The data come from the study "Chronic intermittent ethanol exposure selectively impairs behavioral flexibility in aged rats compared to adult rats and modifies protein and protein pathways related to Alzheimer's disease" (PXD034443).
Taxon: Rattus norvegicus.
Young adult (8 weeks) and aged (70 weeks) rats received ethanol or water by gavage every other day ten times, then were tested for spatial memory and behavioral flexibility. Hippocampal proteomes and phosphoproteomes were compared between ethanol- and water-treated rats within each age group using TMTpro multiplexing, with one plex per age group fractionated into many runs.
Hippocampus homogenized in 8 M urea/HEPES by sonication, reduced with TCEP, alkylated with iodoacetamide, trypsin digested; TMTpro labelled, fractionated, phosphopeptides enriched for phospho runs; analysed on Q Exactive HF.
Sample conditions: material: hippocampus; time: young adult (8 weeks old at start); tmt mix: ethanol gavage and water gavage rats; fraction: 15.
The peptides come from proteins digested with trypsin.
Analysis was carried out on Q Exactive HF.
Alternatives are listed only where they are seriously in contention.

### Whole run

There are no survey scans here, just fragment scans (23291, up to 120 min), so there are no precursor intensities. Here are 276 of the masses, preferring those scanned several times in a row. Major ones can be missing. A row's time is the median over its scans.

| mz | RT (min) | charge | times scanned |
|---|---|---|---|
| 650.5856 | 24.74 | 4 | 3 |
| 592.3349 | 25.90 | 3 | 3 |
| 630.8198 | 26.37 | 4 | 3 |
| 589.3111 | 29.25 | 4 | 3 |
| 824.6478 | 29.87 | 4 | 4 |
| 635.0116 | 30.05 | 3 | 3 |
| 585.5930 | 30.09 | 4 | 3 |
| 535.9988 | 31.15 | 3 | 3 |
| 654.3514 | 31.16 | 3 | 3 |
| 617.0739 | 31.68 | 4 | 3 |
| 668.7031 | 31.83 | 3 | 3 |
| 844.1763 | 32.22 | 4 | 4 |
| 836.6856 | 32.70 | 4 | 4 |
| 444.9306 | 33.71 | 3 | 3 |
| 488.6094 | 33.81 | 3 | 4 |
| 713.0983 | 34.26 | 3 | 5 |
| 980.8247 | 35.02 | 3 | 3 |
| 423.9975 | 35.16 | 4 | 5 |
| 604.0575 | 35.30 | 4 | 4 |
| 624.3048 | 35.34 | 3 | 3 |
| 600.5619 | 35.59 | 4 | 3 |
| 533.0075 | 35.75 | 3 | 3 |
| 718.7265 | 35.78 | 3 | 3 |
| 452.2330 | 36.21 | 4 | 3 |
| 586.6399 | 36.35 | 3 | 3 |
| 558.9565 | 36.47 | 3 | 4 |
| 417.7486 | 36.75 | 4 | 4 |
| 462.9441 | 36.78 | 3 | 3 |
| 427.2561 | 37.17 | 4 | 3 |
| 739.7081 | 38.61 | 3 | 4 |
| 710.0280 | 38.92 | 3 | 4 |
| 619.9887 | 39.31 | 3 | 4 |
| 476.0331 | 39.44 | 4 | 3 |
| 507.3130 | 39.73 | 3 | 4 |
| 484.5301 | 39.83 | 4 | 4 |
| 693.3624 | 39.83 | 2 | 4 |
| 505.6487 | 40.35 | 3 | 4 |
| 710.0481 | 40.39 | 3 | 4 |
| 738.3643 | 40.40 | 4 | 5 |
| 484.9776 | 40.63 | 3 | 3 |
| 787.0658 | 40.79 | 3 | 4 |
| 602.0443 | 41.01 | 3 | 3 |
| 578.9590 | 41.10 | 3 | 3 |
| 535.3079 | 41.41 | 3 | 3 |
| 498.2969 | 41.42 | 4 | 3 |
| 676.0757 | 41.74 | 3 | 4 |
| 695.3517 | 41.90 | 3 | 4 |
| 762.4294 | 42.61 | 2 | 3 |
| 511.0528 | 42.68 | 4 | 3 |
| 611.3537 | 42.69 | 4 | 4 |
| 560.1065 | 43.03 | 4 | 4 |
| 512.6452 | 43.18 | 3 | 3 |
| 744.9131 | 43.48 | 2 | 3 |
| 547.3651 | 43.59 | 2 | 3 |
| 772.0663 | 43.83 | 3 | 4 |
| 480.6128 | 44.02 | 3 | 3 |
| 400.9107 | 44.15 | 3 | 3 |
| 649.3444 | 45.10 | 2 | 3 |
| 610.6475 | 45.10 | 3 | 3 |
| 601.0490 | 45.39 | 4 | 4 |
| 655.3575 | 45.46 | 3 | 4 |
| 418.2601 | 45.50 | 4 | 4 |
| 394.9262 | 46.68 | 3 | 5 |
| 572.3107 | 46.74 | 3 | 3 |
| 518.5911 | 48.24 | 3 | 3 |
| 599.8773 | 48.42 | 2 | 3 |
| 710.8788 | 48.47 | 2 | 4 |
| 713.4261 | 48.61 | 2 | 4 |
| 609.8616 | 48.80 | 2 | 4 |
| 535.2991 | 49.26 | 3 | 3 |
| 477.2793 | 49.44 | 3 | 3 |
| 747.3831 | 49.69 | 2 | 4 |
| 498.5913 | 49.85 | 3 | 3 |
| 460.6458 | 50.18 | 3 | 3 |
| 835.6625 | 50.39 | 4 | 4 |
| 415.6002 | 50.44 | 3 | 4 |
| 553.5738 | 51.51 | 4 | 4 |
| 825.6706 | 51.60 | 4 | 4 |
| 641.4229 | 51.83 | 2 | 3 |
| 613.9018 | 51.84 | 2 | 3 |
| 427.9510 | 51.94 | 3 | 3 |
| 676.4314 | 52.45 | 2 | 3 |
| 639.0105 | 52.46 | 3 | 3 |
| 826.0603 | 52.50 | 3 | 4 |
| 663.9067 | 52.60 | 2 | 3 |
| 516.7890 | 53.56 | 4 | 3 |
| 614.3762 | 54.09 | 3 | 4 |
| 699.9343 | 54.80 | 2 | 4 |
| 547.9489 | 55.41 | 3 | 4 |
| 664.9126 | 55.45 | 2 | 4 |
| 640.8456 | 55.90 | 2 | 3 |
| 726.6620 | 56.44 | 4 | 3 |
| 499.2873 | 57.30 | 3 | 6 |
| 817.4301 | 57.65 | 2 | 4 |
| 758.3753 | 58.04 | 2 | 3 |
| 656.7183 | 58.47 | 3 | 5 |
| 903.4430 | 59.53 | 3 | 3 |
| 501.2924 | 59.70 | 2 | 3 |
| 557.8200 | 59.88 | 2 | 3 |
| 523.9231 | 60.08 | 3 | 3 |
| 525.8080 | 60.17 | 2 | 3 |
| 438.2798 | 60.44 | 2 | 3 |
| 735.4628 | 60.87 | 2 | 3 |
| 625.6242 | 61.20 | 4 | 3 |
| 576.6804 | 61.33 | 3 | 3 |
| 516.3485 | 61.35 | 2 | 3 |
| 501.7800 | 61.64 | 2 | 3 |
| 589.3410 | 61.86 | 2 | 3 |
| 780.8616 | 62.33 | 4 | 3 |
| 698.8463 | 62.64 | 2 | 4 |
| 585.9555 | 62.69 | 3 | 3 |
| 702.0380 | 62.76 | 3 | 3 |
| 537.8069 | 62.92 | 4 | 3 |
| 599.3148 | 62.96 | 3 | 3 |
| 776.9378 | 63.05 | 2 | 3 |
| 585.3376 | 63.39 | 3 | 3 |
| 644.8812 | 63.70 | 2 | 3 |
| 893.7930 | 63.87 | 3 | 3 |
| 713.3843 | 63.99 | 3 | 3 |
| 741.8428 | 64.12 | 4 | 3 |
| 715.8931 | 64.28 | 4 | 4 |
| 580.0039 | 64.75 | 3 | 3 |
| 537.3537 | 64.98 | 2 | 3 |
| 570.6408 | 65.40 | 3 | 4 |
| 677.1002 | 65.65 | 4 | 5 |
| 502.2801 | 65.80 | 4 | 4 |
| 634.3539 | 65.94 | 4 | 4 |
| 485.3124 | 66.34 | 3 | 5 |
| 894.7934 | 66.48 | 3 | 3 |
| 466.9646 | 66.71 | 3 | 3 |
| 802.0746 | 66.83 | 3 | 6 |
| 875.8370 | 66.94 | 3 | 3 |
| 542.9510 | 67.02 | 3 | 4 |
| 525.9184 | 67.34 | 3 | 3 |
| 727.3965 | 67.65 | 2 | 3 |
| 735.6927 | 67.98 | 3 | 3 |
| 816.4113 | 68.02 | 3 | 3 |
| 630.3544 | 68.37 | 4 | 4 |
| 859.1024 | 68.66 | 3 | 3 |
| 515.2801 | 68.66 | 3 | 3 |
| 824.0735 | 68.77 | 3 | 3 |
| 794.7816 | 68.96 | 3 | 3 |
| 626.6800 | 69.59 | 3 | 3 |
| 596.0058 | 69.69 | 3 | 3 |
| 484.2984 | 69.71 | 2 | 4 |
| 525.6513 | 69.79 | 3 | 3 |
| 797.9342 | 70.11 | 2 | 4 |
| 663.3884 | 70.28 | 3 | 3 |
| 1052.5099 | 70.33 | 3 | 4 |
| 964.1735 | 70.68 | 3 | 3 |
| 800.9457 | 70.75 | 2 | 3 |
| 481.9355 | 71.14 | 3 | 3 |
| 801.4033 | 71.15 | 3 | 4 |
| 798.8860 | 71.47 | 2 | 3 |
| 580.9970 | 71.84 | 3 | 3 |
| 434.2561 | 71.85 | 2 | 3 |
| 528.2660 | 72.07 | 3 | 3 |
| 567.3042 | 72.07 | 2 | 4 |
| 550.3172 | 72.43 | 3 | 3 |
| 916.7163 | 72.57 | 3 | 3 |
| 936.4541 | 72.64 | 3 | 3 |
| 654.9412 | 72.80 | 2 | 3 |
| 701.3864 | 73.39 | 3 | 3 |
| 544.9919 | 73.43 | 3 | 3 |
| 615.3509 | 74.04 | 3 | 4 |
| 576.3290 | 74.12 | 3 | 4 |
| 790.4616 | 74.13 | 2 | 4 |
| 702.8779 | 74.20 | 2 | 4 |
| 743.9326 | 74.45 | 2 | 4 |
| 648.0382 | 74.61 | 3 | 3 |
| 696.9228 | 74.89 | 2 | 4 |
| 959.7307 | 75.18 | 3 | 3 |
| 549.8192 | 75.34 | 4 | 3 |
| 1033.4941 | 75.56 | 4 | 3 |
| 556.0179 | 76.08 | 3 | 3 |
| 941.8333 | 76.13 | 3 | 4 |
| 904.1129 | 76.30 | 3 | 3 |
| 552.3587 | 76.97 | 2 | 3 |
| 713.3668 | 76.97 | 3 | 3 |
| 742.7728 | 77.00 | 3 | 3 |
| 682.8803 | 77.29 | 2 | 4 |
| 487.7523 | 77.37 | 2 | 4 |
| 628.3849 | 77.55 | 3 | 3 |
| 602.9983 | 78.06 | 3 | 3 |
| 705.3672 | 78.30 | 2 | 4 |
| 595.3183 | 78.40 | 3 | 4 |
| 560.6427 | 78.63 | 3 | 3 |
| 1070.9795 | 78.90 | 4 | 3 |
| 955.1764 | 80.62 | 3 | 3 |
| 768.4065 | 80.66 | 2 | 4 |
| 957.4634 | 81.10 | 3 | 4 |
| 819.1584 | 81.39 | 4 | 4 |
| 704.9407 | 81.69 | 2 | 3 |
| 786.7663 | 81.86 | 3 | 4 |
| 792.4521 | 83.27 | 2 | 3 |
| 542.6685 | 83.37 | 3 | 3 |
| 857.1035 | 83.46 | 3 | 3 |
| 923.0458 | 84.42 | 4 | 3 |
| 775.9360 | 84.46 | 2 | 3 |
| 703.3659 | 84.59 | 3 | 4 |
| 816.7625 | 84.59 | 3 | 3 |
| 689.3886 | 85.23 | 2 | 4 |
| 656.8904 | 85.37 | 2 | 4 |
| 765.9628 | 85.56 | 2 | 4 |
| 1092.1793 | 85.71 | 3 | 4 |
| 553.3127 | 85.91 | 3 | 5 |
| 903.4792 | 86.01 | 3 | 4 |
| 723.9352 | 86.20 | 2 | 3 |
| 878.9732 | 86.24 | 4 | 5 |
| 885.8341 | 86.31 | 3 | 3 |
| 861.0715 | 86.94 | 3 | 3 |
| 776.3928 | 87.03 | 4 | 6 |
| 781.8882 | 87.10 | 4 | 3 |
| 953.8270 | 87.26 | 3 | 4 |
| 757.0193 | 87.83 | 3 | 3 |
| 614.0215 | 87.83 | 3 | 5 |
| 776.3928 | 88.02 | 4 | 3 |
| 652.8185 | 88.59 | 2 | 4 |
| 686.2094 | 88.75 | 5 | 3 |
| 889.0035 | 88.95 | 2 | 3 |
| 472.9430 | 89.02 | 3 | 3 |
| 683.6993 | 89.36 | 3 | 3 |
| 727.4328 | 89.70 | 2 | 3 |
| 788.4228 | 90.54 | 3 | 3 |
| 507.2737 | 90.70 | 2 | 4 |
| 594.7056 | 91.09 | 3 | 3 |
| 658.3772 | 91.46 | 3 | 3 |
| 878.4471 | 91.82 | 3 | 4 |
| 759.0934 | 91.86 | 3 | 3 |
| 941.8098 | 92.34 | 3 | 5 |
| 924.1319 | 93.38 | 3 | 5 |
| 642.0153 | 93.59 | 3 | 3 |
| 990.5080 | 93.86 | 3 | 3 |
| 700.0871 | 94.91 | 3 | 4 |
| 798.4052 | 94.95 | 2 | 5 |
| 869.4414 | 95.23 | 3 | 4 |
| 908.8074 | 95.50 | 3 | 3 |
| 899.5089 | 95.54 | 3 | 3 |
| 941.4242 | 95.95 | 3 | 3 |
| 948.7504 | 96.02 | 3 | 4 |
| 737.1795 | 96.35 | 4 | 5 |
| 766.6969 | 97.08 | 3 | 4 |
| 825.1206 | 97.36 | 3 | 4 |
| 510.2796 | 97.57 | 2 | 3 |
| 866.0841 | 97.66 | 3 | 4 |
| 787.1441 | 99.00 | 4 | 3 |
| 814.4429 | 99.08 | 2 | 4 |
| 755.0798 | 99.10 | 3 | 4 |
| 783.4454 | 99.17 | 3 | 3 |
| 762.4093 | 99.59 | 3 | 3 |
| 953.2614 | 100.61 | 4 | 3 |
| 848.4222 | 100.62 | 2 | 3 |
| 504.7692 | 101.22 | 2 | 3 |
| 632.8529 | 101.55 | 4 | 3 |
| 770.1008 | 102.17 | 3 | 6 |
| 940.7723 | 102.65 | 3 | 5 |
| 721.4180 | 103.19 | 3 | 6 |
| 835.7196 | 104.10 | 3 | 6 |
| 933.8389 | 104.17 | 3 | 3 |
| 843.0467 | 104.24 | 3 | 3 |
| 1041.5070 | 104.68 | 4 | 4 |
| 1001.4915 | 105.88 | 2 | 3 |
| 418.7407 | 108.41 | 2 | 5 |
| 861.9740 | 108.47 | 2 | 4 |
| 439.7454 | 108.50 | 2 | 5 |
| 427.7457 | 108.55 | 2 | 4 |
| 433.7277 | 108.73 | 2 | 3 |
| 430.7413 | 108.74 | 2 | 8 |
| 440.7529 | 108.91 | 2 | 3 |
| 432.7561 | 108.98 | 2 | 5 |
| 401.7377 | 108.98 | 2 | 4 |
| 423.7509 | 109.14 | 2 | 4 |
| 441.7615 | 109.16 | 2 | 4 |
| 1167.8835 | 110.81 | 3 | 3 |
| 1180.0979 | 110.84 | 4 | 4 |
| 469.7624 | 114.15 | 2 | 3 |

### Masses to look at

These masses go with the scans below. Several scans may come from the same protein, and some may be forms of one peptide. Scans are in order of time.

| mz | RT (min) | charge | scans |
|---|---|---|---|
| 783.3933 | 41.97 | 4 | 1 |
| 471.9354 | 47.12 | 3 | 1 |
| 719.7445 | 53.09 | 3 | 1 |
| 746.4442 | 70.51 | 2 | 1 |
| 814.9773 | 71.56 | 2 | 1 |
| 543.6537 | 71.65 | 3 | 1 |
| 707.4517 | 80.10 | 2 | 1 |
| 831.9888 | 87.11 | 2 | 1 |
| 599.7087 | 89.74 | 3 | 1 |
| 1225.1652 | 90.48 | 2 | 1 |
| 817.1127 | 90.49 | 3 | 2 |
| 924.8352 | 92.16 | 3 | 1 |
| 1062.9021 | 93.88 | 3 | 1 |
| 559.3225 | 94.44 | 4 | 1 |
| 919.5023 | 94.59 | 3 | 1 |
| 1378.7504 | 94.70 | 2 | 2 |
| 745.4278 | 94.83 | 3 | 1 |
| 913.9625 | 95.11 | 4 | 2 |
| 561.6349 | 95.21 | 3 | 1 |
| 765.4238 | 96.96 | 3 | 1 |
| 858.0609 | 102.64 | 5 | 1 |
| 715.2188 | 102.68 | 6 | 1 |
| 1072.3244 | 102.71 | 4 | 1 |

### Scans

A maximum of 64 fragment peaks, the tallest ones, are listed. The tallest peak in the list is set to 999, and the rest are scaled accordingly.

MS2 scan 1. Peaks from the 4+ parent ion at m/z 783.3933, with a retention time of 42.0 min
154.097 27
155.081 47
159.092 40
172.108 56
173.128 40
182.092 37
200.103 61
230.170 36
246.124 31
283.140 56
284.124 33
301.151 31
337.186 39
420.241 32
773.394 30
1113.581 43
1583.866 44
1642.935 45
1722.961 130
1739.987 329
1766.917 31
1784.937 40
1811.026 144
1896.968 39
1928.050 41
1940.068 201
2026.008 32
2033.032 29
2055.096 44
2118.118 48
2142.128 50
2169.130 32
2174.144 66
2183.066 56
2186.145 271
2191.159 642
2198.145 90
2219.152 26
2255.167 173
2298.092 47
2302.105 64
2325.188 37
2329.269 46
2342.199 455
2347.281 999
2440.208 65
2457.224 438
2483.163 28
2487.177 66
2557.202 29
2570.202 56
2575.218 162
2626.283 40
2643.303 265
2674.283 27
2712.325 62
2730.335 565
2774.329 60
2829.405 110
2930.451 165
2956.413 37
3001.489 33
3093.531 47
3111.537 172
Fragment ions: 159.092 immonium W | 172.108 a(2) | 182.092 b(2)-H2O | 200.103 b(2) | 283.140 b(3)-H2O | 284.124 b(3)-NH3 | 301.151 b(3) | 773.394 y(7) | 1113.581 y(10) | 1642.935 y(12) | 1722.961 y(13)-NH3 | 1739.987 y(13) | 1811.026 y(14) | 1940.068 y(15) | 2055.096 y(16) | 2142.128 y(17) | 2325.188 y(20)-H2O | 2440.208 y(21)-H2O | 2626.283 y(22)-H2O
Proposed sequence: QATVSWDSGGSDEAPPK[TMTpro]PSRPGYPSPR, probability 0.90

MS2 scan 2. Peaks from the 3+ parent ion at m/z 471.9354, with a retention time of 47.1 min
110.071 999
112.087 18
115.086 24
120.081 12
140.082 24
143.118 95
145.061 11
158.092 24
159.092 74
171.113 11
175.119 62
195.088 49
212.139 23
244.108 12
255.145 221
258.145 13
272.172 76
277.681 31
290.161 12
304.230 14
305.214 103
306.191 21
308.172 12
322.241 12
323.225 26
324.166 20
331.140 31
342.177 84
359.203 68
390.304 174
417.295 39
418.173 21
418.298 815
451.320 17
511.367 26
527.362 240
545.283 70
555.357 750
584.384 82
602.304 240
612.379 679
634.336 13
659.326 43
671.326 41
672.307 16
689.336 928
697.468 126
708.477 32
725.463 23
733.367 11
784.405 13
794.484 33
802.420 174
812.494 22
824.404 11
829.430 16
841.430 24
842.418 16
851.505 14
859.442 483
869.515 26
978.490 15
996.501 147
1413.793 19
Fragment ions: 110.071 immonium H | 112.087 immonium R-NH3 | 143.118 int GI-CO | 145.061 int SG | 158.092 y(1)-NH3 | 159.092 immonium W | 171.113 int GI | 175.119 y(1) | 195.088 int HG | 244.108 int GW | 255.145 y(2)-NH3 | 258.145 int GIS | 272.172 y(2) | 305.214 intact tag | 308.172 int HGI | 331.140 int SGW | 342.177 y(3)-NH3 | 359.203 y(3) | 390.304 a(1) | 418.173 int SGWS | 418.298 b(1) | 527.362 a(2) | 545.283 y(4) | 555.357 b(2) | 584.384 a(3) | 602.304 y(5) | 612.379 b(3) | 671.326 y(6)-H2O | 672.307 y(6)-NH3 | 689.336 y(6) | 697.468 a(4) | 725.463 b(4) | 784.405 y(7)-H2O | 794.484 b(5)-H2O | 802.420 y(7) | 812.494 b(5) | 841.430 y(8)-H2O | 842.418 y(8)-NH3 | 851.505 b(6)-H2O | 859.442 y(8) | 869.515 b(6) | 978.490 y(9)-H2O | 996.501 y(9) | 1413.793 p
Proposed sequence: [TMTpro]-LHGISGWSPR, probability 0.99

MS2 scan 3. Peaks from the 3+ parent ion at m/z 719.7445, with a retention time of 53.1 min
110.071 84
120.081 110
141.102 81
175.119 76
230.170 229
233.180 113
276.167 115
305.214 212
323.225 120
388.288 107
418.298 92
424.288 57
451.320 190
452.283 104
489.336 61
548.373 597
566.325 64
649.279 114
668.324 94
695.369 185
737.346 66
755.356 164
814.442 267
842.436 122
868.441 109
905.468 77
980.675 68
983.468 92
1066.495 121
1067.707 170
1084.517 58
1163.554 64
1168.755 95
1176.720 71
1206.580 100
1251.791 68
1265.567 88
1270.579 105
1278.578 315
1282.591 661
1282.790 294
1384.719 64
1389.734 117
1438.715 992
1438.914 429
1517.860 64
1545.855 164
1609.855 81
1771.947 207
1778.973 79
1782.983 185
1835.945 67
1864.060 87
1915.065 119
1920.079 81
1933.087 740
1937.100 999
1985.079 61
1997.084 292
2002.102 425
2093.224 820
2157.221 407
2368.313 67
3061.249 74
Fragment ions: 120.081 immonium F | 305.214 intact tag | 424.288 a(1) | 451.320 y(1) | 452.283 b(1) | 548.373 y(2) | 566.325 b(2) | 695.369 b(3) | 814.442 a(4) | 842.436 b(4) | 980.675 y(3) | 1067.707 y(4) | 1168.755 y(5) | 1251.791 y(6)-CH4SO | 1545.855 b(8)-CH4SO | 1609.855 b(8) | 2157.221 p
Proposed sequence: [TMTpro]-FNEFM[Oxidation]TSK[TMTpro]PK[TMTpro], probability 0.90

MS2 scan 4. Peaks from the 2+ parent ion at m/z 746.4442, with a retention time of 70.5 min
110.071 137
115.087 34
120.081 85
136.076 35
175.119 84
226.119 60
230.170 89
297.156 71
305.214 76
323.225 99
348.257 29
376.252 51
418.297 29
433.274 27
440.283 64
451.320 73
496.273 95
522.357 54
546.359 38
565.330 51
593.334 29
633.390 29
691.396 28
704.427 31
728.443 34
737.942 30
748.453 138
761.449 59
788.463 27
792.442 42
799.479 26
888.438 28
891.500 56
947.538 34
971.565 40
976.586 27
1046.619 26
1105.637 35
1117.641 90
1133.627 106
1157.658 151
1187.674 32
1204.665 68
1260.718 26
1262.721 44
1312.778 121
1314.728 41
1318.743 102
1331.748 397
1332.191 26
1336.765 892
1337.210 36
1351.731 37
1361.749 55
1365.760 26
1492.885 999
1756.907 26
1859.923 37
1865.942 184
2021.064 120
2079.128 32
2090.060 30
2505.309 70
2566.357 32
Fragment ions: 175.119 y(1) | 305.214 intact tag | 348.257 a(1) | 376.252 b(1) | 433.274 b(2) | 546.359 b(3) | 633.390 b(4) | 704.427 b(5) | 761.449 b(6) | 788.463 y(8) | 1046.619 b(9)
Proposed sequence: [TMTpro]-AGLSAGLTALASR, probability 0.90

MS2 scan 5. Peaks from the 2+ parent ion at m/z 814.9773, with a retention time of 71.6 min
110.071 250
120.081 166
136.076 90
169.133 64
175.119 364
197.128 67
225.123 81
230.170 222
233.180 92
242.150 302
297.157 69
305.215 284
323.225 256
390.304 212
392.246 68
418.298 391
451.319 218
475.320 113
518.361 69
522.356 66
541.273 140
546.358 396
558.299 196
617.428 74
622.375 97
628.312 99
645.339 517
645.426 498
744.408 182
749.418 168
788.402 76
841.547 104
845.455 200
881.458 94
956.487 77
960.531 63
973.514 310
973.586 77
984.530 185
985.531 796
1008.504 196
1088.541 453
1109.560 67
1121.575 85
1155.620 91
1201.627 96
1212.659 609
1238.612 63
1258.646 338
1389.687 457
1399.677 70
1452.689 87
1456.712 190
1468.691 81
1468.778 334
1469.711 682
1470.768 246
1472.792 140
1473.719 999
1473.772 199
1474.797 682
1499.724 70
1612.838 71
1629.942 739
Fragment ions: 175.119 y(1) | 305.215 intact tag | 390.304 a(1) | 418.298 b(1) | 475.320 b(2) | 518.361 a(3) | 541.273 y(5)-NH3 | 546.358 b(3) | 558.299 y(5) | 617.428 a(4) | 645.426 b(4) | 788.402 y(7) | 841.547 b(6) | 984.530 y(9)
Proposed sequence: [TMTpro]-IGAVPVMVPAQSR, probability 0.99

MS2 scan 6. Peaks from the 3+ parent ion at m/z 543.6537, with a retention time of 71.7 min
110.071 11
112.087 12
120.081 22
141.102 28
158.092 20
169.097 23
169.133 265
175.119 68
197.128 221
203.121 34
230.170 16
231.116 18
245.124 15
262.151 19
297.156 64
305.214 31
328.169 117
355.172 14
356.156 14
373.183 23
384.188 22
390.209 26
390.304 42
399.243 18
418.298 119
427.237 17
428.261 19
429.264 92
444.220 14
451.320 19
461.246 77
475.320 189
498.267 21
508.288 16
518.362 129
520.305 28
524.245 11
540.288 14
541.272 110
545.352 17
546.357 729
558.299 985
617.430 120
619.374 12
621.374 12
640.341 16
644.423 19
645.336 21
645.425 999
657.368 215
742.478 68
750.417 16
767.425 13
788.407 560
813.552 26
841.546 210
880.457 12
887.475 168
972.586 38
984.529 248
Same neutral mass as scan 5, at another charge and at about the same time. Recurring here: scan 5's b(2), b(3), b(4), b(6), y(1), y(5), y(7) and y(9).
Fragment ions: 112.087 immonium R-NH3 | 141.102 int PA-CO | 158.092 y(1)-NH3 | 169.097 int PA | 169.133 int VP-CO | 175.119 y(1) | 197.128 int VP | 203.121 int VM-CO | 231.116 int VM | 245.124 y(2)-NH3 | 262.151 y(2) | 297.156 int PAQ | 305.214 intact tag | 328.169 int PVM | 373.183 y(3)-NH3 | 384.188 int PAQS | 390.209 y(3) | 390.304 a(1) | 418.298 b(1) | 427.237 int VPVM | 444.220 y(4)-NH3 | 461.246 y(4) | 475.320 b(2) | 518.362 a(3) | 540.288 y(5)-H2O | 541.272 y(5)-NH3 | 546.357 b(3) | 558.299 y(5) | 617.430 a(4) | 640.341 y(6)-NH3 | 645.425 b(4) | 657.368 y(6) | 742.478 b(5) | 788.407 y(7) | 813.552 a(6) | 841.546 b(6) | 887.475 y(8) | 972.586 b(7) | 984.529 y(9)
Proposed sequence: [TMTpro]-IGAVPVMVPAQSR, probability 0.99

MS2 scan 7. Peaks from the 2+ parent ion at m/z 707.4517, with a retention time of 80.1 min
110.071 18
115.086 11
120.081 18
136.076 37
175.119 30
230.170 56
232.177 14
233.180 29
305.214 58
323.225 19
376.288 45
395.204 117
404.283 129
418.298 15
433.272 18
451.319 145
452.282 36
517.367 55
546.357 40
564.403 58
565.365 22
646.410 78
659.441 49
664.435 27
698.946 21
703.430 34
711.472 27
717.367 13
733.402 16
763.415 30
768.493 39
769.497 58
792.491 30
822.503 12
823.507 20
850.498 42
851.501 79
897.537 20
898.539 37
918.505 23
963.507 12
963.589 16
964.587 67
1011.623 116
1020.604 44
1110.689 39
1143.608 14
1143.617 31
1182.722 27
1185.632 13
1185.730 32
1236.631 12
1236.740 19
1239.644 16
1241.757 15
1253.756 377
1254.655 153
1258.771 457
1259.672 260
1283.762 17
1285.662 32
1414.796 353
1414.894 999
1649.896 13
Fragment ions: 120.081 immonium F | 305.214 intact tag | 376.288 a(1) | 404.283 b(1) | 451.319 y(1) | 517.367 b(2) | 564.403 y(2) | 646.410 b(3) | 703.430 b(4) | 711.472 y(3) | 768.493 y(4) | 822.503 a(5) | 850.498 b(5) | 897.537 y(5) | 963.589 b(6)
Proposed sequence: [TMTpro]-VLEGFIK[TMTpro], probability 0.99
Looks chimeric with: [TMTpro]-FLVQLDGYR, charge 2, m/z 707.90; its peaks: 175.119 y(1) | 395.204 y(3) | 565.365 b(2) | 664.435 b(3) | 792.491 b(4) | 1020.604 b(6)

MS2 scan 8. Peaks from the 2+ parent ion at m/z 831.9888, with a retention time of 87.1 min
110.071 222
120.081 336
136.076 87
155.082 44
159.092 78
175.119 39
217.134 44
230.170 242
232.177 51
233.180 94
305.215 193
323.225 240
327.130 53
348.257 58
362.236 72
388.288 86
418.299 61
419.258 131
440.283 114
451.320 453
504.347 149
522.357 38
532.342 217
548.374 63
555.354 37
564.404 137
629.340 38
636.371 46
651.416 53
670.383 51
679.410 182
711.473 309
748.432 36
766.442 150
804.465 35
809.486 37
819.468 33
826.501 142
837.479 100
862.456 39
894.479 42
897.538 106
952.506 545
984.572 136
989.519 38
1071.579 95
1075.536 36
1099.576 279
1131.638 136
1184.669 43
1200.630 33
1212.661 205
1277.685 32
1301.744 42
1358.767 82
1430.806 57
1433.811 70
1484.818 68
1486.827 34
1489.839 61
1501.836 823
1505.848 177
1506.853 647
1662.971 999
Fragment ions: 120.081 immonium F | 305.215 intact tag | 362.236 b(1) | 419.258 b(2) | 451.320 y(1) | 504.347 a(3) | 532.342 b(3) | 564.404 y(2) | 651.416 a(4) | 679.410 b(4) | 711.473 y(3) | 748.432 b(5)-H2O | 766.442 b(5) | 809.486 a(6) | 819.468 b(6)-H2O | 826.501 y(4) | 837.479 b(6) | 897.538 y(5) | 952.506 b(7) | 984.572 y(6) | 1071.579 a(8) | 1099.576 b(8) | 1131.638 y(7) | 1184.669 a(9) | 1212.661 b(9) | 1301.744 y(9) | 1662.971 p
Proposed sequence: [TMTpro]-GGIFSADFLK[TMTpro], probability 0.99

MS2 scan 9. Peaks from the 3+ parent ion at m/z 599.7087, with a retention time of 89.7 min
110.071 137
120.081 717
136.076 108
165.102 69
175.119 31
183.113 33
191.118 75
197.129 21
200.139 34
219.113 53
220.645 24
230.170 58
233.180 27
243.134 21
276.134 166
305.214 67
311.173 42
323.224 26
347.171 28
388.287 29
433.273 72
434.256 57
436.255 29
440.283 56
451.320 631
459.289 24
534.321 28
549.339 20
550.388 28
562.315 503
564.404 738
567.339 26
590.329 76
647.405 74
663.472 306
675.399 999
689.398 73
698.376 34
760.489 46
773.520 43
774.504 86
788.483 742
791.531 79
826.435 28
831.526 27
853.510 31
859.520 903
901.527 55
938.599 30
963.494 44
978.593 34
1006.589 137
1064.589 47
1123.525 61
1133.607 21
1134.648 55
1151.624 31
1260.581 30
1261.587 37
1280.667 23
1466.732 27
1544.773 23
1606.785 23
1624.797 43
Fragment ions: 120.081 immonium F | 191.118 int AF-CO | 219.113 int AF | 243.134 int EL | 276.134 int FQ | 305.214 intact tag | 347.171 int AFQ | 433.273 b(1) | 451.320 y(1) | 534.321 a(2) | 562.315 b(2) | 564.404 y(2) | 647.405 a(3) | 663.472 y(3) | 675.399 b(3) | 760.489 a(4) | 773.520 y(4)-H2O | 774.504 y(4)-NH3 | 788.483 b(4) | 791.531 y(4) | 831.526 a(5) | 859.520 b(5) | 938.599 y(5) | 978.593 a(6) | 1006.589 b(6) | 1134.648 b(7)
Proposed sequence: [TMTpro]-QELLAFQVLK[TMTpro], probability 0.99

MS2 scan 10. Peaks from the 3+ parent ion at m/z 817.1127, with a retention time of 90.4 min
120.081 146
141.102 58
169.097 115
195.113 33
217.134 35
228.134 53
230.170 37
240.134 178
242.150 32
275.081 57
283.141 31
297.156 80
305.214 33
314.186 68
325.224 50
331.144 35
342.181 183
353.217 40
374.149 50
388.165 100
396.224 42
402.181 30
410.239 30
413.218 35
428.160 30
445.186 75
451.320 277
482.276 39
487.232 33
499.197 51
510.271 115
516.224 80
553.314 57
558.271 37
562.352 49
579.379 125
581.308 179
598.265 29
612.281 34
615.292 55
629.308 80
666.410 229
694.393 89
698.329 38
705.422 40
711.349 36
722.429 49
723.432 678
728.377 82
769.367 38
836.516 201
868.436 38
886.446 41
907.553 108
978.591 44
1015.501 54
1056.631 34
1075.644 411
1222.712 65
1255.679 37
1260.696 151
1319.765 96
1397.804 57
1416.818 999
Fragment ions: 120.081 immonium F | 141.102 int AP-CO | 169.097 int AP | 195.113 int PP | 228.134 b(2) | 240.134 int PAA | 242.150 int VAA | 275.081 int NC[Carbamidomethyl] | 305.214 intact tag | 331.144 int C[Carbamidomethyl]VA | 342.181 int PPF | 353.217 y(4)-H2O^2 | 374.149 int NC[Carbamidomethyl]V | 388.165 b(3) | 402.181 int C[Carbamidomethyl]VAA | 410.239 int PAAIG | 413.218 int APPF | 445.186 int NC[Carbamidomethyl]VA | 451.320 y(1) | 487.232 b(4) | 510.271 int PPFPA | 558.271 b(5) | 562.352 y(2)-NH3 | 579.379 y(2) | 581.308 int PPFPAA | 612.281 b(6)-NH3 | 629.308 b(6) | 666.410 y(3) | 705.422 y(4)-H2O | 711.349 b(7)-NH3 | 723.432 y(4) | 728.377 b(7) | 836.516 y(5) | 907.553 y(6) | 978.591 y(7) | 1015.501 b(10)-H2O | 1075.644 y(8) | 1222.712 y(9) | 1319.765 y(10) | 1416.818 y(11)
Proposed sequence: INC[Carbamidomethyl]VAAVFSAPPFPAAIGSQK[TMTpro], probability 0.99

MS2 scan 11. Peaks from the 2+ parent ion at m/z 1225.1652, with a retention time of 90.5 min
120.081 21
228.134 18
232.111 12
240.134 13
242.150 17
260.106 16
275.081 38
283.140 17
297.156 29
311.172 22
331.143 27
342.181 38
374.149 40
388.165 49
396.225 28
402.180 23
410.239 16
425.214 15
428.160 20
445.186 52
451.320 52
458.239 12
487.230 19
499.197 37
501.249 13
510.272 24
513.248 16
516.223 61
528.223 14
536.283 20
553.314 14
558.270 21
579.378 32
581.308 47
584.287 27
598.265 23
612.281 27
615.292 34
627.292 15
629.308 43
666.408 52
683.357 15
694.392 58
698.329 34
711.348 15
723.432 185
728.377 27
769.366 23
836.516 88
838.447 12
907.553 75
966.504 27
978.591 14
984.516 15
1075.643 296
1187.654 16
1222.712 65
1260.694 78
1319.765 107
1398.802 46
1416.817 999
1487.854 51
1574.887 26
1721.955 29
Same neutral mass as scan 10, in a different charge state and at about the same time. Shared peaks include that scan's y(4), y(5), y(6), y(7), y(8), y(9), y(10) and y(11).
Fragment ions: 120.081 immonium F | 228.134 b(2) | 232.111 int C[Carbamidomethyl]V-CO | 240.134 int PAA | 242.150 int VAA | 260.106 int C[Carbamidomethyl]V | 275.081 int NC[Carbamidomethyl] | 331.143 int C[Carbamidomethyl]VA | 342.181 int PPF | 374.149 int NC[Carbamidomethyl]V | 388.165 b(3) | 402.180 int C[Carbamidomethyl]VAA | 410.239 int PAAIG | 445.186 int NC[Carbamidomethyl]VA | 451.320 y(1) | 487.230 b(4) | 510.272 int PPFPA | 558.270 b(5) | 579.378 y(2) | 581.308 int PPFPAA | 612.281 b(6)-NH3 | 629.308 b(6) | 666.408 y(3) | 711.348 b(7)-NH3 | 723.432 y(4) | 728.377 b(7) | 836.516 y(5) | 907.553 y(6) | 978.591 y(7) | 1075.643 y(8) | 1222.712 y(9) | 1319.765 y(10) | 1398.802 y(11)-H2O | 1416.817 y(11) | 1487.854 y(12) | 1574.887 y(13) | 1721.955 y(14)
Proposed sequence: INC[Carbamidomethyl]VAAVFSAPPFPAAIGSQK[TMTpro], probability 0.99

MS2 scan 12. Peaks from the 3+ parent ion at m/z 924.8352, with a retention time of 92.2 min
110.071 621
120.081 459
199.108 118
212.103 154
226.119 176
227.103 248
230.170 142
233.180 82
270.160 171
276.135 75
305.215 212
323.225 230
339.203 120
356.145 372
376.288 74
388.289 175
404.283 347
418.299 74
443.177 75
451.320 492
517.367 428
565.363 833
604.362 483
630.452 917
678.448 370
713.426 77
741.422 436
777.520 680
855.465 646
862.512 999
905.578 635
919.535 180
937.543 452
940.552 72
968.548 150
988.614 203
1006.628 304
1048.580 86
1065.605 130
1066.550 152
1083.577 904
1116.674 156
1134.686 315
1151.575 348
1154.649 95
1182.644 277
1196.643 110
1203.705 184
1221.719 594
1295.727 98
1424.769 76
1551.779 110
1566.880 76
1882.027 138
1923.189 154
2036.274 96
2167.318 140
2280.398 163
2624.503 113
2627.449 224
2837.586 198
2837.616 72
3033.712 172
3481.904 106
Fragment ions: 120.081 immonium F | 199.108 int PE-CO | 227.103 int PE | 276.135 int FQ | 305.215 intact tag | 356.145 int PEE | 376.288 a(1) | 404.283 b(1) | 443.177 int SPEE | 451.320 y(1) | 517.367 b(2) | 565.363 y(2) | 630.452 b(3) | 678.448 y(3) | 777.520 b(4) | 862.512 y(4)-H2O | 905.578 b(5) | 937.543 y(5) | 988.614 b(6)-H2O | 1006.628 b(6) | 1048.580 y(6)-NH3 | 1065.605 y(6) | 1116.674 b(7)-H2O | 1134.686 b(7) | 1196.643 y(7) | 1203.705 b(8)-H2O | 1221.719 b(8) | 1551.779 y(10)
Proposed sequence: [TMTpro]-VLLFQTQSPEEMQGW[Oxidation]INK[TMTpro], probability 0.99

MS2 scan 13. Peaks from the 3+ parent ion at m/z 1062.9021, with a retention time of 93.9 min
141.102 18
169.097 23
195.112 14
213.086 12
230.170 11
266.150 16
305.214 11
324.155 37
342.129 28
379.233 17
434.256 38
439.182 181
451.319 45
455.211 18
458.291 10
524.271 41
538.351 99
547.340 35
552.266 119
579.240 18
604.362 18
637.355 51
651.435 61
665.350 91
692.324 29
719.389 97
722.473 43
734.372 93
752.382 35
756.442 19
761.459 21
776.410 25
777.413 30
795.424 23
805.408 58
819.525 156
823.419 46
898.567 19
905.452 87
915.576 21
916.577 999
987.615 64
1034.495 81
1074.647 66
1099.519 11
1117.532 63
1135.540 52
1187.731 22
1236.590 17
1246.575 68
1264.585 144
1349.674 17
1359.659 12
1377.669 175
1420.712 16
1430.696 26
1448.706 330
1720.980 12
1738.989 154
Fragment ions: 141.102 int AP-CO | 169.097 int AP | 195.112 int PP | 266.150 int APP | 305.214 intact tag | 324.155 int PPE | 342.129 int PED | 379.233 int LAPP | 434.256 b(1) | 439.182 int PPED | 451.319 y(1) | 455.211 int PEDL | 538.351 y(2) | 547.340 b(2) | 552.266 int PPEDL | 604.362 b(3) | 651.435 y(3) | 665.350 int PPEDLL | 719.389 b(4) | 722.473 y(4) | 776.410 b(5) | 819.525 y(5) | 898.567 y(6)-H2O | 905.452 b(6) | 916.577 y(6) | 987.615 y(7) | 1034.495 b(7) | 1074.647 y(8) | 1117.532 b(8)-H2O | 1135.540 b(8) | 1187.731 y(9) | 1236.590 a(9) | 1246.575 b(9)-H2O | 1264.585 b(9) | 1349.674 a(10) | 1359.659 b(10)-H2O | 1377.669 b(10) | 1420.712 a(11) | 1430.696 b(11)-H2O | 1448.706 b(11) | 1720.980 y(14)-H2O | 1738.989 y(14)
Proposed sequence: [TMTpro]-ELGDGEETELAPPEDLLSAPPALSK[TMTpro], probability 0.99

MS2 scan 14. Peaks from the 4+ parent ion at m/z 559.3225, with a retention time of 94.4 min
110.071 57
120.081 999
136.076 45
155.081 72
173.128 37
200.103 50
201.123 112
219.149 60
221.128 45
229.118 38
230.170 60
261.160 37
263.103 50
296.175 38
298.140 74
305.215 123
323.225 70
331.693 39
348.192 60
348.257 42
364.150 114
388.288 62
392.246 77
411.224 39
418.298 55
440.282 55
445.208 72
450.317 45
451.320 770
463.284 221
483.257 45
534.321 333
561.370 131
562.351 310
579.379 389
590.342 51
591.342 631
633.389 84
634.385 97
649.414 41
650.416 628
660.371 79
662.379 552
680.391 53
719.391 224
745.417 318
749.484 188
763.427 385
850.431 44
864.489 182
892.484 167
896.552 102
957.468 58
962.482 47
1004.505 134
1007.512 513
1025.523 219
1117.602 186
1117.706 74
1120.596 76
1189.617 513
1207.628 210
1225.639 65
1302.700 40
Fragment ions: 120.081 immonium F | 173.128 int LS-CO | 200.103 int AQ | 201.123 int LS | 229.118 int DL | 261.160 int LF | 263.103 int FD | 305.215 intact tag | 348.192 int SLF | 364.150 int TFD | 392.246 b(1) | 451.320 y(1) | 463.284 b(2) | 534.321 b(3) | 561.370 y(2)-H2O | 562.351 y(2)-NH3 | 579.379 y(2) | 591.342 b(4) | 633.389 y(3)-NH3 | 634.385 a(5) | 650.416 y(3) | 662.379 b(5) | 745.417 b(6)-H2O | 749.484 y(4) | 763.427 b(6) | 892.484 b(7)-H2O | 896.552 y(5) | 1007.512 b(8)-H2O | 1025.523 b(8) | 1120.596 b(9)-H2O | 1207.628 b(10)-H2O | 1225.639 b(10)
Proposed sequence: [TMTpro]-SAAGATFDLSLFVAQK[TMTpro], probability 0.99

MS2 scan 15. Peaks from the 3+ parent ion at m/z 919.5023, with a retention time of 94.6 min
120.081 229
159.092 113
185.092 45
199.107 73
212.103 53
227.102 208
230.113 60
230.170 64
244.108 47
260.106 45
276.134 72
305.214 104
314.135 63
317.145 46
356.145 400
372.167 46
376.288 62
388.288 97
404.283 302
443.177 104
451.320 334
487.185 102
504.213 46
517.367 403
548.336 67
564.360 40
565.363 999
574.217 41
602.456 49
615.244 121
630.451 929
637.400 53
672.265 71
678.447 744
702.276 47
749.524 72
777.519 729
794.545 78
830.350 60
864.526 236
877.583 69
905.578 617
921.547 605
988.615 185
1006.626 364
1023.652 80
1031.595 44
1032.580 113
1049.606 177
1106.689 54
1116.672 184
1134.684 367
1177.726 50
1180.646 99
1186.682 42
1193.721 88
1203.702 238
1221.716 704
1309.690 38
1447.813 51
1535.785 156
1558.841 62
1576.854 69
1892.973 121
Against scan 12, this peptide measures about 16.00 Da lighter. Recurring here: that scan's b(4), b(5), b(6), b(7), b(8), y(1), y(2) and y(3). Moved by the same mass: that scan's y(5) to 921.547, y(6) to 1049.606, y(7) to 1180.646, y(10) to 1535.785.
Fragment ions: 120.081 immonium F | 159.092 immonium W | 185.092 int SP | 199.107 int PE-CO | 212.103 int QT-H2O | 227.102 int PE | 230.113 int QT | 244.108 int GW | 260.106 int MQ | 276.134 int FQ | 305.214 intact tag | 314.135 int SPE | 317.145 int TQS | 356.145 int PEE | 372.167 int QGW | 376.288 a(1) | 404.283 b(1) | 443.177 int SPEE | 451.320 y(1) | 487.185 int PEEM | 517.367 b(2) | 548.336 y(2)-NH3 | 565.363 y(2) | 602.456 a(3) | 615.244 int PEEMQ | 630.451 b(3) | 672.265 int PEEMQG | 678.447 y(3) | 749.524 a(4) | 777.519 b(4) | 864.526 y(4) | 877.583 a(5) | 905.578 b(5) | 921.547 y(5) | 988.615 b(6)-H2O | 1006.626 b(6) | 1032.580 y(6)-NH3 | 1049.606 y(6) | 1106.689 a(7) | 1116.672 b(7)-H2O | 1134.684 b(7) | 1180.646 y(7) | 1193.721 a(8) | 1203.702 b(8)-H2O | 1221.716 b(8) | 1309.690 y(8) | 1447.813 b(10) | 1535.785 y(10) | 1558.841 b(11)-H2O | 1576.854 b(11) | 1892.973 b(14)
Proposed sequence: [TMTpro]-VLLFQTQSPEEMQGWINK[TMTpro], probability 0.99

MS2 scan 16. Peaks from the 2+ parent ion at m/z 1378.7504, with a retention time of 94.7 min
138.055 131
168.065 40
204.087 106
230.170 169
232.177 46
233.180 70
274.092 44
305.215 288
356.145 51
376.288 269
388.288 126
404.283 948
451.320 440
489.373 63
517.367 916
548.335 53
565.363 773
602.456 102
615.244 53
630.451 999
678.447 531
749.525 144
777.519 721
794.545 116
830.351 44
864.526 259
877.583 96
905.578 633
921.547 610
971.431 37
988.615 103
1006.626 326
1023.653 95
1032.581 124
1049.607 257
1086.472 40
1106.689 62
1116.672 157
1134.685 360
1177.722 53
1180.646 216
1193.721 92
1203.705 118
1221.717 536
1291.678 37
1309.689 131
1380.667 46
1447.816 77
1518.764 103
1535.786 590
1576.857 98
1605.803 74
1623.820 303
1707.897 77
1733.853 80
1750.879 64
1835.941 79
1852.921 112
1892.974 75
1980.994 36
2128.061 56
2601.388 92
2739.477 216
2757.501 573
Same neutral mass as scan 15, at another charge and at about the same time. The peaks in common include scan 15's y(2), y(3), y(4), y(5), y(6), y(7), y(8) and y(10).
Fragment ions: 305.215 intact tag | 356.145 int PEE | 376.288 a(1) | 404.283 b(1) | 451.320 y(1) | 489.373 a(2) | 517.367 b(2) | 548.335 y(2)-NH3 | 565.363 y(2) | 602.456 a(3) | 615.244 int PEEMQ | 630.451 b(3) | 678.447 y(3) | 749.525 a(4) | 777.519 b(4) | 864.526 y(4) | 877.583 a(5) | 905.578 b(5) | 921.547 y(5) | 988.615 b(6)-H2O | 1006.626 b(6) | 1032.581 y(6)-NH3 | 1049.607 y(6) | 1106.689 a(7) | 1116.672 b(7)-H2O | 1134.685 b(7) | 1180.646 y(7) | 1193.721 a(8) | 1203.705 b(8)-H2O | 1221.717 b(8) | 1291.678 y(8)-H2O | 1309.689 y(8) | 1447.816 b(10) | 1518.764 y(10)-NH3 | 1535.786 y(10) | 1576.857 b(11) | 1605.803 y(11)-NH3 | 1707.897 b(12) | 1733.853 y(12)-NH3 | 1750.879 y(12) | 1835.941 b(13) | 1892.974 b(14)
Proposed sequence: [TMTpro]-VLLFQTQSPEEMQGWINK[TMTpro], probability 0.99

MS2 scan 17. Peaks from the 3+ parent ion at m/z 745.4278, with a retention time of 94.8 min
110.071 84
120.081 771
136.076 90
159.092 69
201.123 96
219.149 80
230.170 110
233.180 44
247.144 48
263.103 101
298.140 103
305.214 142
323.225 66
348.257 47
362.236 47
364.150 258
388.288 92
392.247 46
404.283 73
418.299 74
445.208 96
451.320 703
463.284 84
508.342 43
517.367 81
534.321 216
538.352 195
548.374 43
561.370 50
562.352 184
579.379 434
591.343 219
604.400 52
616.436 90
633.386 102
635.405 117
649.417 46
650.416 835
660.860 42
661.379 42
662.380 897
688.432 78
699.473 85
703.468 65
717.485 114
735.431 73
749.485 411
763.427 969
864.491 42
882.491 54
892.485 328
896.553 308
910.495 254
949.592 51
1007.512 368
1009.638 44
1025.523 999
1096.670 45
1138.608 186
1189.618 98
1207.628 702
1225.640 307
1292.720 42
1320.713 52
The same neutral mass as scan 14, in a different charge state and at about the same time. Shared peaks include scan 14's b(6), b(8), b(10), y(1), y(2), y(3), y(4) and y(5).
Fragment ions: 120.081 immonium F | 201.123 int LS | 219.149 int FV-CO | 247.144 int FV | 263.103 int FD | 305.214 intact tag | 364.150 int TFD | 392.247 b(1) | 451.320 y(1) | 463.284 b(2) | 534.321 b(3) | 561.370 y(2)-H2O | 562.352 y(2)-NH3 | 579.379 y(2) | 591.343 b(4) | 633.386 y(3)-NH3 | 650.416 y(3) | 662.380 b(5) | 735.431 a(6) | 749.485 y(4) | 763.427 b(6) | 892.485 b(7)-H2O | 896.553 y(5) | 910.495 b(7) | 1007.512 b(8)-H2O | 1009.638 y(6) | 1025.523 b(8) | 1096.670 y(7) | 1138.608 b(9) | 1207.628 b(10)-H2O | 1225.640 b(10) | 1320.713 b(11)-H2O
Proposed sequence: [TMTpro]-SAAGATFDLSLFVAQK[TMTpro], probability 0.99

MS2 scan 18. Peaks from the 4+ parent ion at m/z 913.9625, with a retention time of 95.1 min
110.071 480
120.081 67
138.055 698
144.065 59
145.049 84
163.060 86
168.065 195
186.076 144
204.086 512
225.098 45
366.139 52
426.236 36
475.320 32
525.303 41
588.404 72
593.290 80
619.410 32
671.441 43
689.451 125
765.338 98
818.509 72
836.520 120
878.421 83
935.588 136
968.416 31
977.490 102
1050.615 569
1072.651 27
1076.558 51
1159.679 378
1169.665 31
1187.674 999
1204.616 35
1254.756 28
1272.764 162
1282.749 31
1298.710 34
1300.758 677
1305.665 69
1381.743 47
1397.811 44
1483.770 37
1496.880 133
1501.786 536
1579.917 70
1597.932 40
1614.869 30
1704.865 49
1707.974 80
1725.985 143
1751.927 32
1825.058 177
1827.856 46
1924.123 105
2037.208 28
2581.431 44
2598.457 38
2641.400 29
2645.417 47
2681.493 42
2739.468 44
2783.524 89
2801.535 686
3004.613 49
Fragment ions: 110.071 immonium H | 120.081 immonium F | 138.055 oxonium HexNAc fragment | 144.065 oxonium HexNAc fragment | 168.065 oxonium HexNAc-2H2O | 186.076 oxonium HexNAc-H2O | 204.086 oxonium HexNAc | 366.139 oxonium HexHexNAc | 426.236 int PVTQ | 475.320 b(2) | 525.303 int PVTQV | 588.404 b(3) | 671.441 b(4)-H2O | 689.451 b(4) | 818.509 b(5)-H2O | 836.520 b(5) | 935.588 b(6) | 1050.615 b(7) | 1159.679 a(8) | 1169.665 b(8)-H2O | 1187.674 b(8) | 1272.764 a(9) | 1282.749 b(9)-H2O | 1298.710 y(12) | 1300.758 b(9) | 1397.811 b(10) | 1496.880 b(11) | 1579.917 b(12)-H2O | 1597.932 b(12) | 1707.974 b(13)-H2O | 1725.985 b(13) | 1825.058 b(14) | 1924.123 b(15) | 2037.208 b(16) | 2598.457 Y0 | 2801.535 Y1 | 3004.613 Y2
Proposed sequence: [TMTpro]-GLLTFVDHLPVTQVVIGDTN[Glycan:HexNAc2Hex4]R, probability 0.90

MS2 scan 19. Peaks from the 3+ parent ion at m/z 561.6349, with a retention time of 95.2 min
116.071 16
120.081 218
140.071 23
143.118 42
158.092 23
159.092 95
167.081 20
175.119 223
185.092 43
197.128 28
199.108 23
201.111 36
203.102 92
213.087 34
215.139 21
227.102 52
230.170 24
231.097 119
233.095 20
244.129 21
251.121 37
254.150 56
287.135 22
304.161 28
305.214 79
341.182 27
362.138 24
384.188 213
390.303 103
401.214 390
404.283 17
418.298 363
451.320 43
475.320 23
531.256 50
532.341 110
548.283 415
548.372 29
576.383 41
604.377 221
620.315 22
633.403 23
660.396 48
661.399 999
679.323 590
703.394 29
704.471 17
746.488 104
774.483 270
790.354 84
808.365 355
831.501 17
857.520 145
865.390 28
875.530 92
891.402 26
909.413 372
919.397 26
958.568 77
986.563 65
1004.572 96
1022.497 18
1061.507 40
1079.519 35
Fragment ions: 120.081 immonium F | 158.092 y(1)-NH3 | 159.092 immonium W | 175.119 y(1) | 197.128 int LT-H2O | 199.108 int PE-CO | 201.111 y(3)^2 | 203.102 int TE-CO | 213.087 int TE-H2O | 215.139 int LT | 227.102 int PE | 231.097 int TE | 287.135 y(2)-NH3 | 304.161 y(2) | 305.214 intact tag | 362.138 int TEM | 384.188 y(3)-NH3 | 390.303 a(1) | 401.214 y(3) | 418.298 b(1) | 531.256 y(4)-NH3 | 548.283 y(4) | 576.383 a(2) | 604.377 b(2) | 633.403 a(3) | 661.399 b(3) | 679.323 y(5) | 746.488 a(4) | 774.483 b(4) | 790.354 y(6)-H2O | 808.365 y(6) | 857.520 b(5)-H2O | 875.530 b(5) | 891.402 y(7)-H2O | 909.413 y(7) | 986.563 b(6)-H2O | 1004.572 b(6) | 1022.497 y(8) | 1061.507 y(9)-H2O | 1079.519 y(9)
Proposed sequence: [TMTpro]-LWGLTEMFPER, probability 0.99

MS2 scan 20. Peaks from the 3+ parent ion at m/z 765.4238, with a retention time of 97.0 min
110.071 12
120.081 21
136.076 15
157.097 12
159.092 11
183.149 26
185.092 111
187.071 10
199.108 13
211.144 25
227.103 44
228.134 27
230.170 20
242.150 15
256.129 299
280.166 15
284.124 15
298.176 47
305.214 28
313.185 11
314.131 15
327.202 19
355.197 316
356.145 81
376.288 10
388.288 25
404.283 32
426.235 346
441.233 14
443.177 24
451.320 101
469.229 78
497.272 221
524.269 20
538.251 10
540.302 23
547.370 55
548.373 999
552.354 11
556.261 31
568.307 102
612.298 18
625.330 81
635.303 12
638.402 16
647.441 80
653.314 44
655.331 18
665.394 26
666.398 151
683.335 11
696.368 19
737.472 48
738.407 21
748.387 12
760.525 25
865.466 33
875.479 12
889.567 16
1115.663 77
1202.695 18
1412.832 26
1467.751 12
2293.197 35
Fragment ions: 157.097 a(2) | 183.149 int PL-CO | 185.092 b(2) | 187.071 int GE | 199.108 int EP-CO | 211.144 int PL | 227.103 int EP | 228.134 a(3) | 242.150 int AAV | 256.129 b(3) | 280.166 int PLS-H2O | 284.124 int GEP | 298.176 int PLS | 305.214 intact tag | 313.185 int AAVA | 327.202 a(4) | 355.197 b(4) | 356.145 int PEE | 426.235 b(5) | 443.177 int SPEE | 451.320 y(1) | 469.229 int PEEL | 497.272 b(6) | 524.269 int PLSPE | 548.373 y(2) | 568.307 b(7) | 625.330 b(8) | 647.441 y(3) | 653.314 int PLSPEE | 696.368 b(9) | 760.525 y(4) | 889.567 y(5) | 1115.663 y(7) | 1202.695 y(8) | 1412.832 y(10)
Proposed sequence: [Acetyl]-AAAVAAAGAGEPLSPEELVPK[TMTpro], probability 0.99

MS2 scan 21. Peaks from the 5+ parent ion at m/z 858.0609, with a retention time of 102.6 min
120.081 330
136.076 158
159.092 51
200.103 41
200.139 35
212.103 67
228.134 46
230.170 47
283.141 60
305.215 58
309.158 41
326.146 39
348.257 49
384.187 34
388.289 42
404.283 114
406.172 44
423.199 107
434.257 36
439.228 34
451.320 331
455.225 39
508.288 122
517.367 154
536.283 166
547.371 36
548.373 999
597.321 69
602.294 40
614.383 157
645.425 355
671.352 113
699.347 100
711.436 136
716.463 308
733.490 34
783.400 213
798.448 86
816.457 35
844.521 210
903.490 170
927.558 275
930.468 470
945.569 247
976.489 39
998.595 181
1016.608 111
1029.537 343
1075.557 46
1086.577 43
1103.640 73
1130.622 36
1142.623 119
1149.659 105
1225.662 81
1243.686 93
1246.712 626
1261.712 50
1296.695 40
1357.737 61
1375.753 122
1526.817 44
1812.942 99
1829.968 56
Fragment ions: 120.081 immonium F | 136.076 immonium Y | 200.103 int QA | 200.139 int LN-CO | 212.103 int NP | 228.134 int LN | 283.141 int ANP | 305.215 intact tag | 309.158 int PPGG | 326.146 int PGGN | 384.187 int PASQ | 404.283 b(1) | 423.199 int PPGGN | 439.228 int PGGNL | 451.320 y(1) | 455.225 int PASQA | 517.367 b(2) | 536.283 int PPGGNL | 548.373 y(2) | 602.294 int PASQAF | 645.425 b(3) | 711.436 y(3) | 716.463 b(4) | 844.521 b(5) | 927.558 b(6)-H2O | 945.569 b(6) | 998.595 b(7)-H2O | 1016.608 b(7) | 1103.640 b(8) | 1149.659 y(8) | 1243.686 b(10)-H2O | 1246.712 y(9) | 1261.712 b(10) | 1357.737 b(11)-H2O | 1375.753 b(11) | 1526.817 b(13)-NH3 | 1812.942 b(16)-NH3 | 1829.968 b(16)
Proposed sequence: [TMTpro]-VIQAQTASSANPASQAFFLNVVDSAAFPPGGNLYPK[TMTpro], probability 0.90

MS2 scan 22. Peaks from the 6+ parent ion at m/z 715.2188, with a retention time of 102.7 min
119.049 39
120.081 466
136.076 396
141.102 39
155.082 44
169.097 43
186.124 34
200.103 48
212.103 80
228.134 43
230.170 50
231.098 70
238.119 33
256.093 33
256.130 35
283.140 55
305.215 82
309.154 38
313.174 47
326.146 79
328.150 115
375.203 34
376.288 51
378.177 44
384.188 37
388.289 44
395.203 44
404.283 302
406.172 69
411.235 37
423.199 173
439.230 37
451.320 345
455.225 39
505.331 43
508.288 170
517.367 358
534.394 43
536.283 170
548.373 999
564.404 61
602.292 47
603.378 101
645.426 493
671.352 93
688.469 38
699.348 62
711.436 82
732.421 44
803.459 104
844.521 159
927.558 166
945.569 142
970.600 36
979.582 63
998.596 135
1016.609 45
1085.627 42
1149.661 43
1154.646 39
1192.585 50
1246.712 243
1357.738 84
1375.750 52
The same neutral mass as scan 21, at another charge and at about the same time. The peaks in common include that scan's b(6), b(7), b(11), y(1), y(2), y(3), y(8) and y(9).
Fragment ions: 120.081 immonium F | 136.076 immonium Y | 141.102 int PA-CO | 155.082 int PG | 169.097 int PA | 200.103 int QA | 212.103 int NP | 228.134 int LN | 238.119 int PAS-H2O | 256.130 int PAS | 283.140 int ANP | 305.215 intact tag | 309.154 int PPGG | 326.146 int PGGN | 375.203 int FLN | 376.288 a(1) | 384.188 int PASQ | 404.283 b(1) | 423.199 int PPGGN | 439.230 int PGGNL | 451.320 y(1) | 455.225 int PASQA | 517.367 b(2) | 536.283 int PPGGNL | 548.373 y(2) | 602.292 int PASQAF | 645.426 b(3) | 711.436 y(3) | 844.521 b(5) | 927.558 b(6)-H2O | 945.569 b(6) | 998.596 b(7)-H2O | 1016.609 b(7) | 1085.627 b(8)-H2O | 1149.661 y(8) | 1246.712 y(9) | 1357.738 b(11)-H2O | 1375.750 b(11)
Proposed sequence: [TMTpro]-VIQAQTASSANPASQAFFLNVVDSAAFPPGGNLYPK[TMTpro], probability 0.90

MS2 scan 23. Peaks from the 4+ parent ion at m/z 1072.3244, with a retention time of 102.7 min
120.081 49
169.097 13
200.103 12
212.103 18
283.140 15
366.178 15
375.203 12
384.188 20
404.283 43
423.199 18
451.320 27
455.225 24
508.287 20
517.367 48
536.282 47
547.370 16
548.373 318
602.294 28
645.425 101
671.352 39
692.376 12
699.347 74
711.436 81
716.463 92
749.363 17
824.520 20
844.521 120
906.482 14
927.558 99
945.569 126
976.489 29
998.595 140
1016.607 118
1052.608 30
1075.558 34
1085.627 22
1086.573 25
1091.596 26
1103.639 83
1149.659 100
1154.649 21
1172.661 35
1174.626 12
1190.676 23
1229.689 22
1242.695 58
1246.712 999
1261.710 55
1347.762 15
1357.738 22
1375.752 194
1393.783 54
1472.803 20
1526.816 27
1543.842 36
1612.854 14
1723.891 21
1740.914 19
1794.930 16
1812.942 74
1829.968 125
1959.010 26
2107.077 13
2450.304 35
The same neutral mass as scan 21, in a different charge state and at about the same time. The peaks in common include scan 21's b(10), b(11), b(16), y(1), y(2), y(3), y(8) and y(9).
Fragment ions: 120.081 immonium F | 169.097 int PA | 200.103 int QA | 212.103 int NP | 283.140 int ANP | 366.178 int AFF | 375.203 int FLN | 384.188 int PASQ | 404.283 b(1) | 423.199 int PPGGN | 451.320 y(1) | 455.225 int PASQA | 517.367 b(2) | 536.282 int PPGGNL | 548.373 y(2) | 602.294 int PASQAF | 645.425 b(3) | 711.436 y(3) | 716.463 b(4) | 824.520 y(4) | 844.521 b(5) | 927.558 b(6)-H2O | 945.569 b(6) | 998.595 b(7)-H2O | 1016.607 b(7) | 1052.608 y(7) | 1085.627 b(8)-H2O | 1103.639 b(8) | 1149.659 y(8) | 1172.661 b(9)-H2O | 1190.676 b(9) | 1229.689 y(9)-NH3 | 1246.712 y(9) | 1261.710 b(10) | 1347.762 a(11) | 1357.738 b(11)-H2O | 1375.752 b(11) | 1393.783 y(10) | 1472.803 b(12) | 1526.816 b(13)-NH3 | 1543.842 b(13) | 1612.854 b(14)-H2O | 1740.914 b(15)-H2O | 1812.942 b(16)-NH3 | 1829.968 b(16) | 1959.010 b(17)-H2O | 2107.077 b(18)-NH3 | 2450.304 b(21)
Proposed sequence: [TMTpro]-VIQAQTASSANPASQAFFLNVVDSAAFPPGGNLYPK[TMTpro], probability 0.99

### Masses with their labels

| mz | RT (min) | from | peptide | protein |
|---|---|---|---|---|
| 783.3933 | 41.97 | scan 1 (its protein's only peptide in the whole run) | QATVSWDSGGSDEAPPK[TMTpro]PSRPGYPSPR | Ptk2 (rests on one peptide) |
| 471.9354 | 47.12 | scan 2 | [TMTpro]-LHGISGWSPR | Cntnap1 |
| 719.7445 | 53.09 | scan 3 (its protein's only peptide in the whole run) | [TMTpro]-FNEFM[Oxidation]TSK[TMTpro]PK[TMTpro] | Fnbp1 (rests on one peptide) |
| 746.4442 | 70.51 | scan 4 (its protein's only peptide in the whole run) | [TMTpro]-AGLSAGLTALASR | Anks1a (rests on one peptide) |
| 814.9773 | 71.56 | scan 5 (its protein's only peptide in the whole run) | [TMTpro]-IGAVPVMVPAQSR | Igsf11 (rests on one peptide) |
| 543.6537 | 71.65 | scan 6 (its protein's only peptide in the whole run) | [TMTpro]-IGAVPVMVPAQSR | Igsf11 (rests on one peptide) |
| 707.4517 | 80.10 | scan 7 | [TMTpro]-VLEGFIK[TMTpro] | Creld1 |
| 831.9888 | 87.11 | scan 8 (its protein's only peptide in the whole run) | [TMTpro]-GGIFSADFLK[TMTpro] | Bnip3 (rests on one peptide) |
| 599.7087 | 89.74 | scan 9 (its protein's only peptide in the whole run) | [TMTpro]-QELLAFQVLK[TMTpro] | Pi4kb (rests on one peptide) |
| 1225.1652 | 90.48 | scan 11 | INC[Carbamidomethyl]VAAVFSAPPFPAAIGSQK[TMTpro] | Psd3 |
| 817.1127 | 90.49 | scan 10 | INC[Carbamidomethyl]VAAVFSAPPFPAAIGSQK[TMTpro] | Psd3 |
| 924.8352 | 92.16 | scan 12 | [TMTpro]-VLLFQTQSPEEMQGW[Oxidation]INK[TMTpro] | Psd3 |
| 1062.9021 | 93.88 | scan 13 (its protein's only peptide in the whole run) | [TMTpro]-ELGDGEETELAPPEDLLSAPPALSK[TMTpro] | Retreg2 (rests on one peptide) |
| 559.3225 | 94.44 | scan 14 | [TMTpro]-SAAGATFDLSLFVAQK[TMTpro] | Tomm22 |
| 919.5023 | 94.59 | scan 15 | [TMTpro]-VLLFQTQSPEEMQGWINK[TMTpro] | Psd3 |
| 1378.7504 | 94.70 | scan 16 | [TMTpro]-VLLFQTQSPEEMQGWINK[TMTpro] | Psd3 |
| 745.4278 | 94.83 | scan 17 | [TMTpro]-SAAGATFDLSLFVAQK[TMTpro] | Tomm22 |
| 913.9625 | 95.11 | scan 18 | [TMTpro]-GLLTFVDHLPVTQVVIGDTN[Glycan:HexNAc2Hex4]R | Cntnap1 |
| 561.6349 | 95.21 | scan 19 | [TMTpro]-LWGLTEMFPER | Tomm22 |
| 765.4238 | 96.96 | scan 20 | [Acetyl]-AAAVAAAGAGEPLSPEELVPK[TMTpro] | Tomm22 |
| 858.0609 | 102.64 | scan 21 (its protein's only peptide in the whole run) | [TMTpro]-VIQAQTASSANPASQAFFLNVVDSAAFPPGGNLYPK[TMTpro] | Sdcbp (rests on one peptide) |
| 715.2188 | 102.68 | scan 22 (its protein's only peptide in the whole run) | [TMTpro]-VIQAQTASSANPASQAFFLNVVDSAAFPPGGNLYPK[TMTpro] | Sdcbp (rests on one peptide) |
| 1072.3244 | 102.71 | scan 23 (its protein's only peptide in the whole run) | [TMTpro]-VIQAQTASSANPASQAFFLNVVDSAAFPPGGNLYPK[TMTpro] | Sdcbp (rests on one peptide) |

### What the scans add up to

- Scans 2 and 18: 2 peptides of Contactin-associated protein 1 (Cntnap1, P97846). These scans cover residues 56-65 and 745-765 of its 1381 residues.
- Scans 10, 11, 12, 15 and 16: 2 peptides of Pleckstrin and Sec7 domain containing 3 (Psd3, A0A8I5Y8H6). These scans cover residues 1123-1161 of its 1296 residues.
- Scans 14, 17, 19 and 20: 3 peptides of Mitochondrial import receptor subunit TOM22 homolog (Tomm22, Q75Q41). These scans cover residues 2-22, 48-58 and 61-76 of its 142 residues.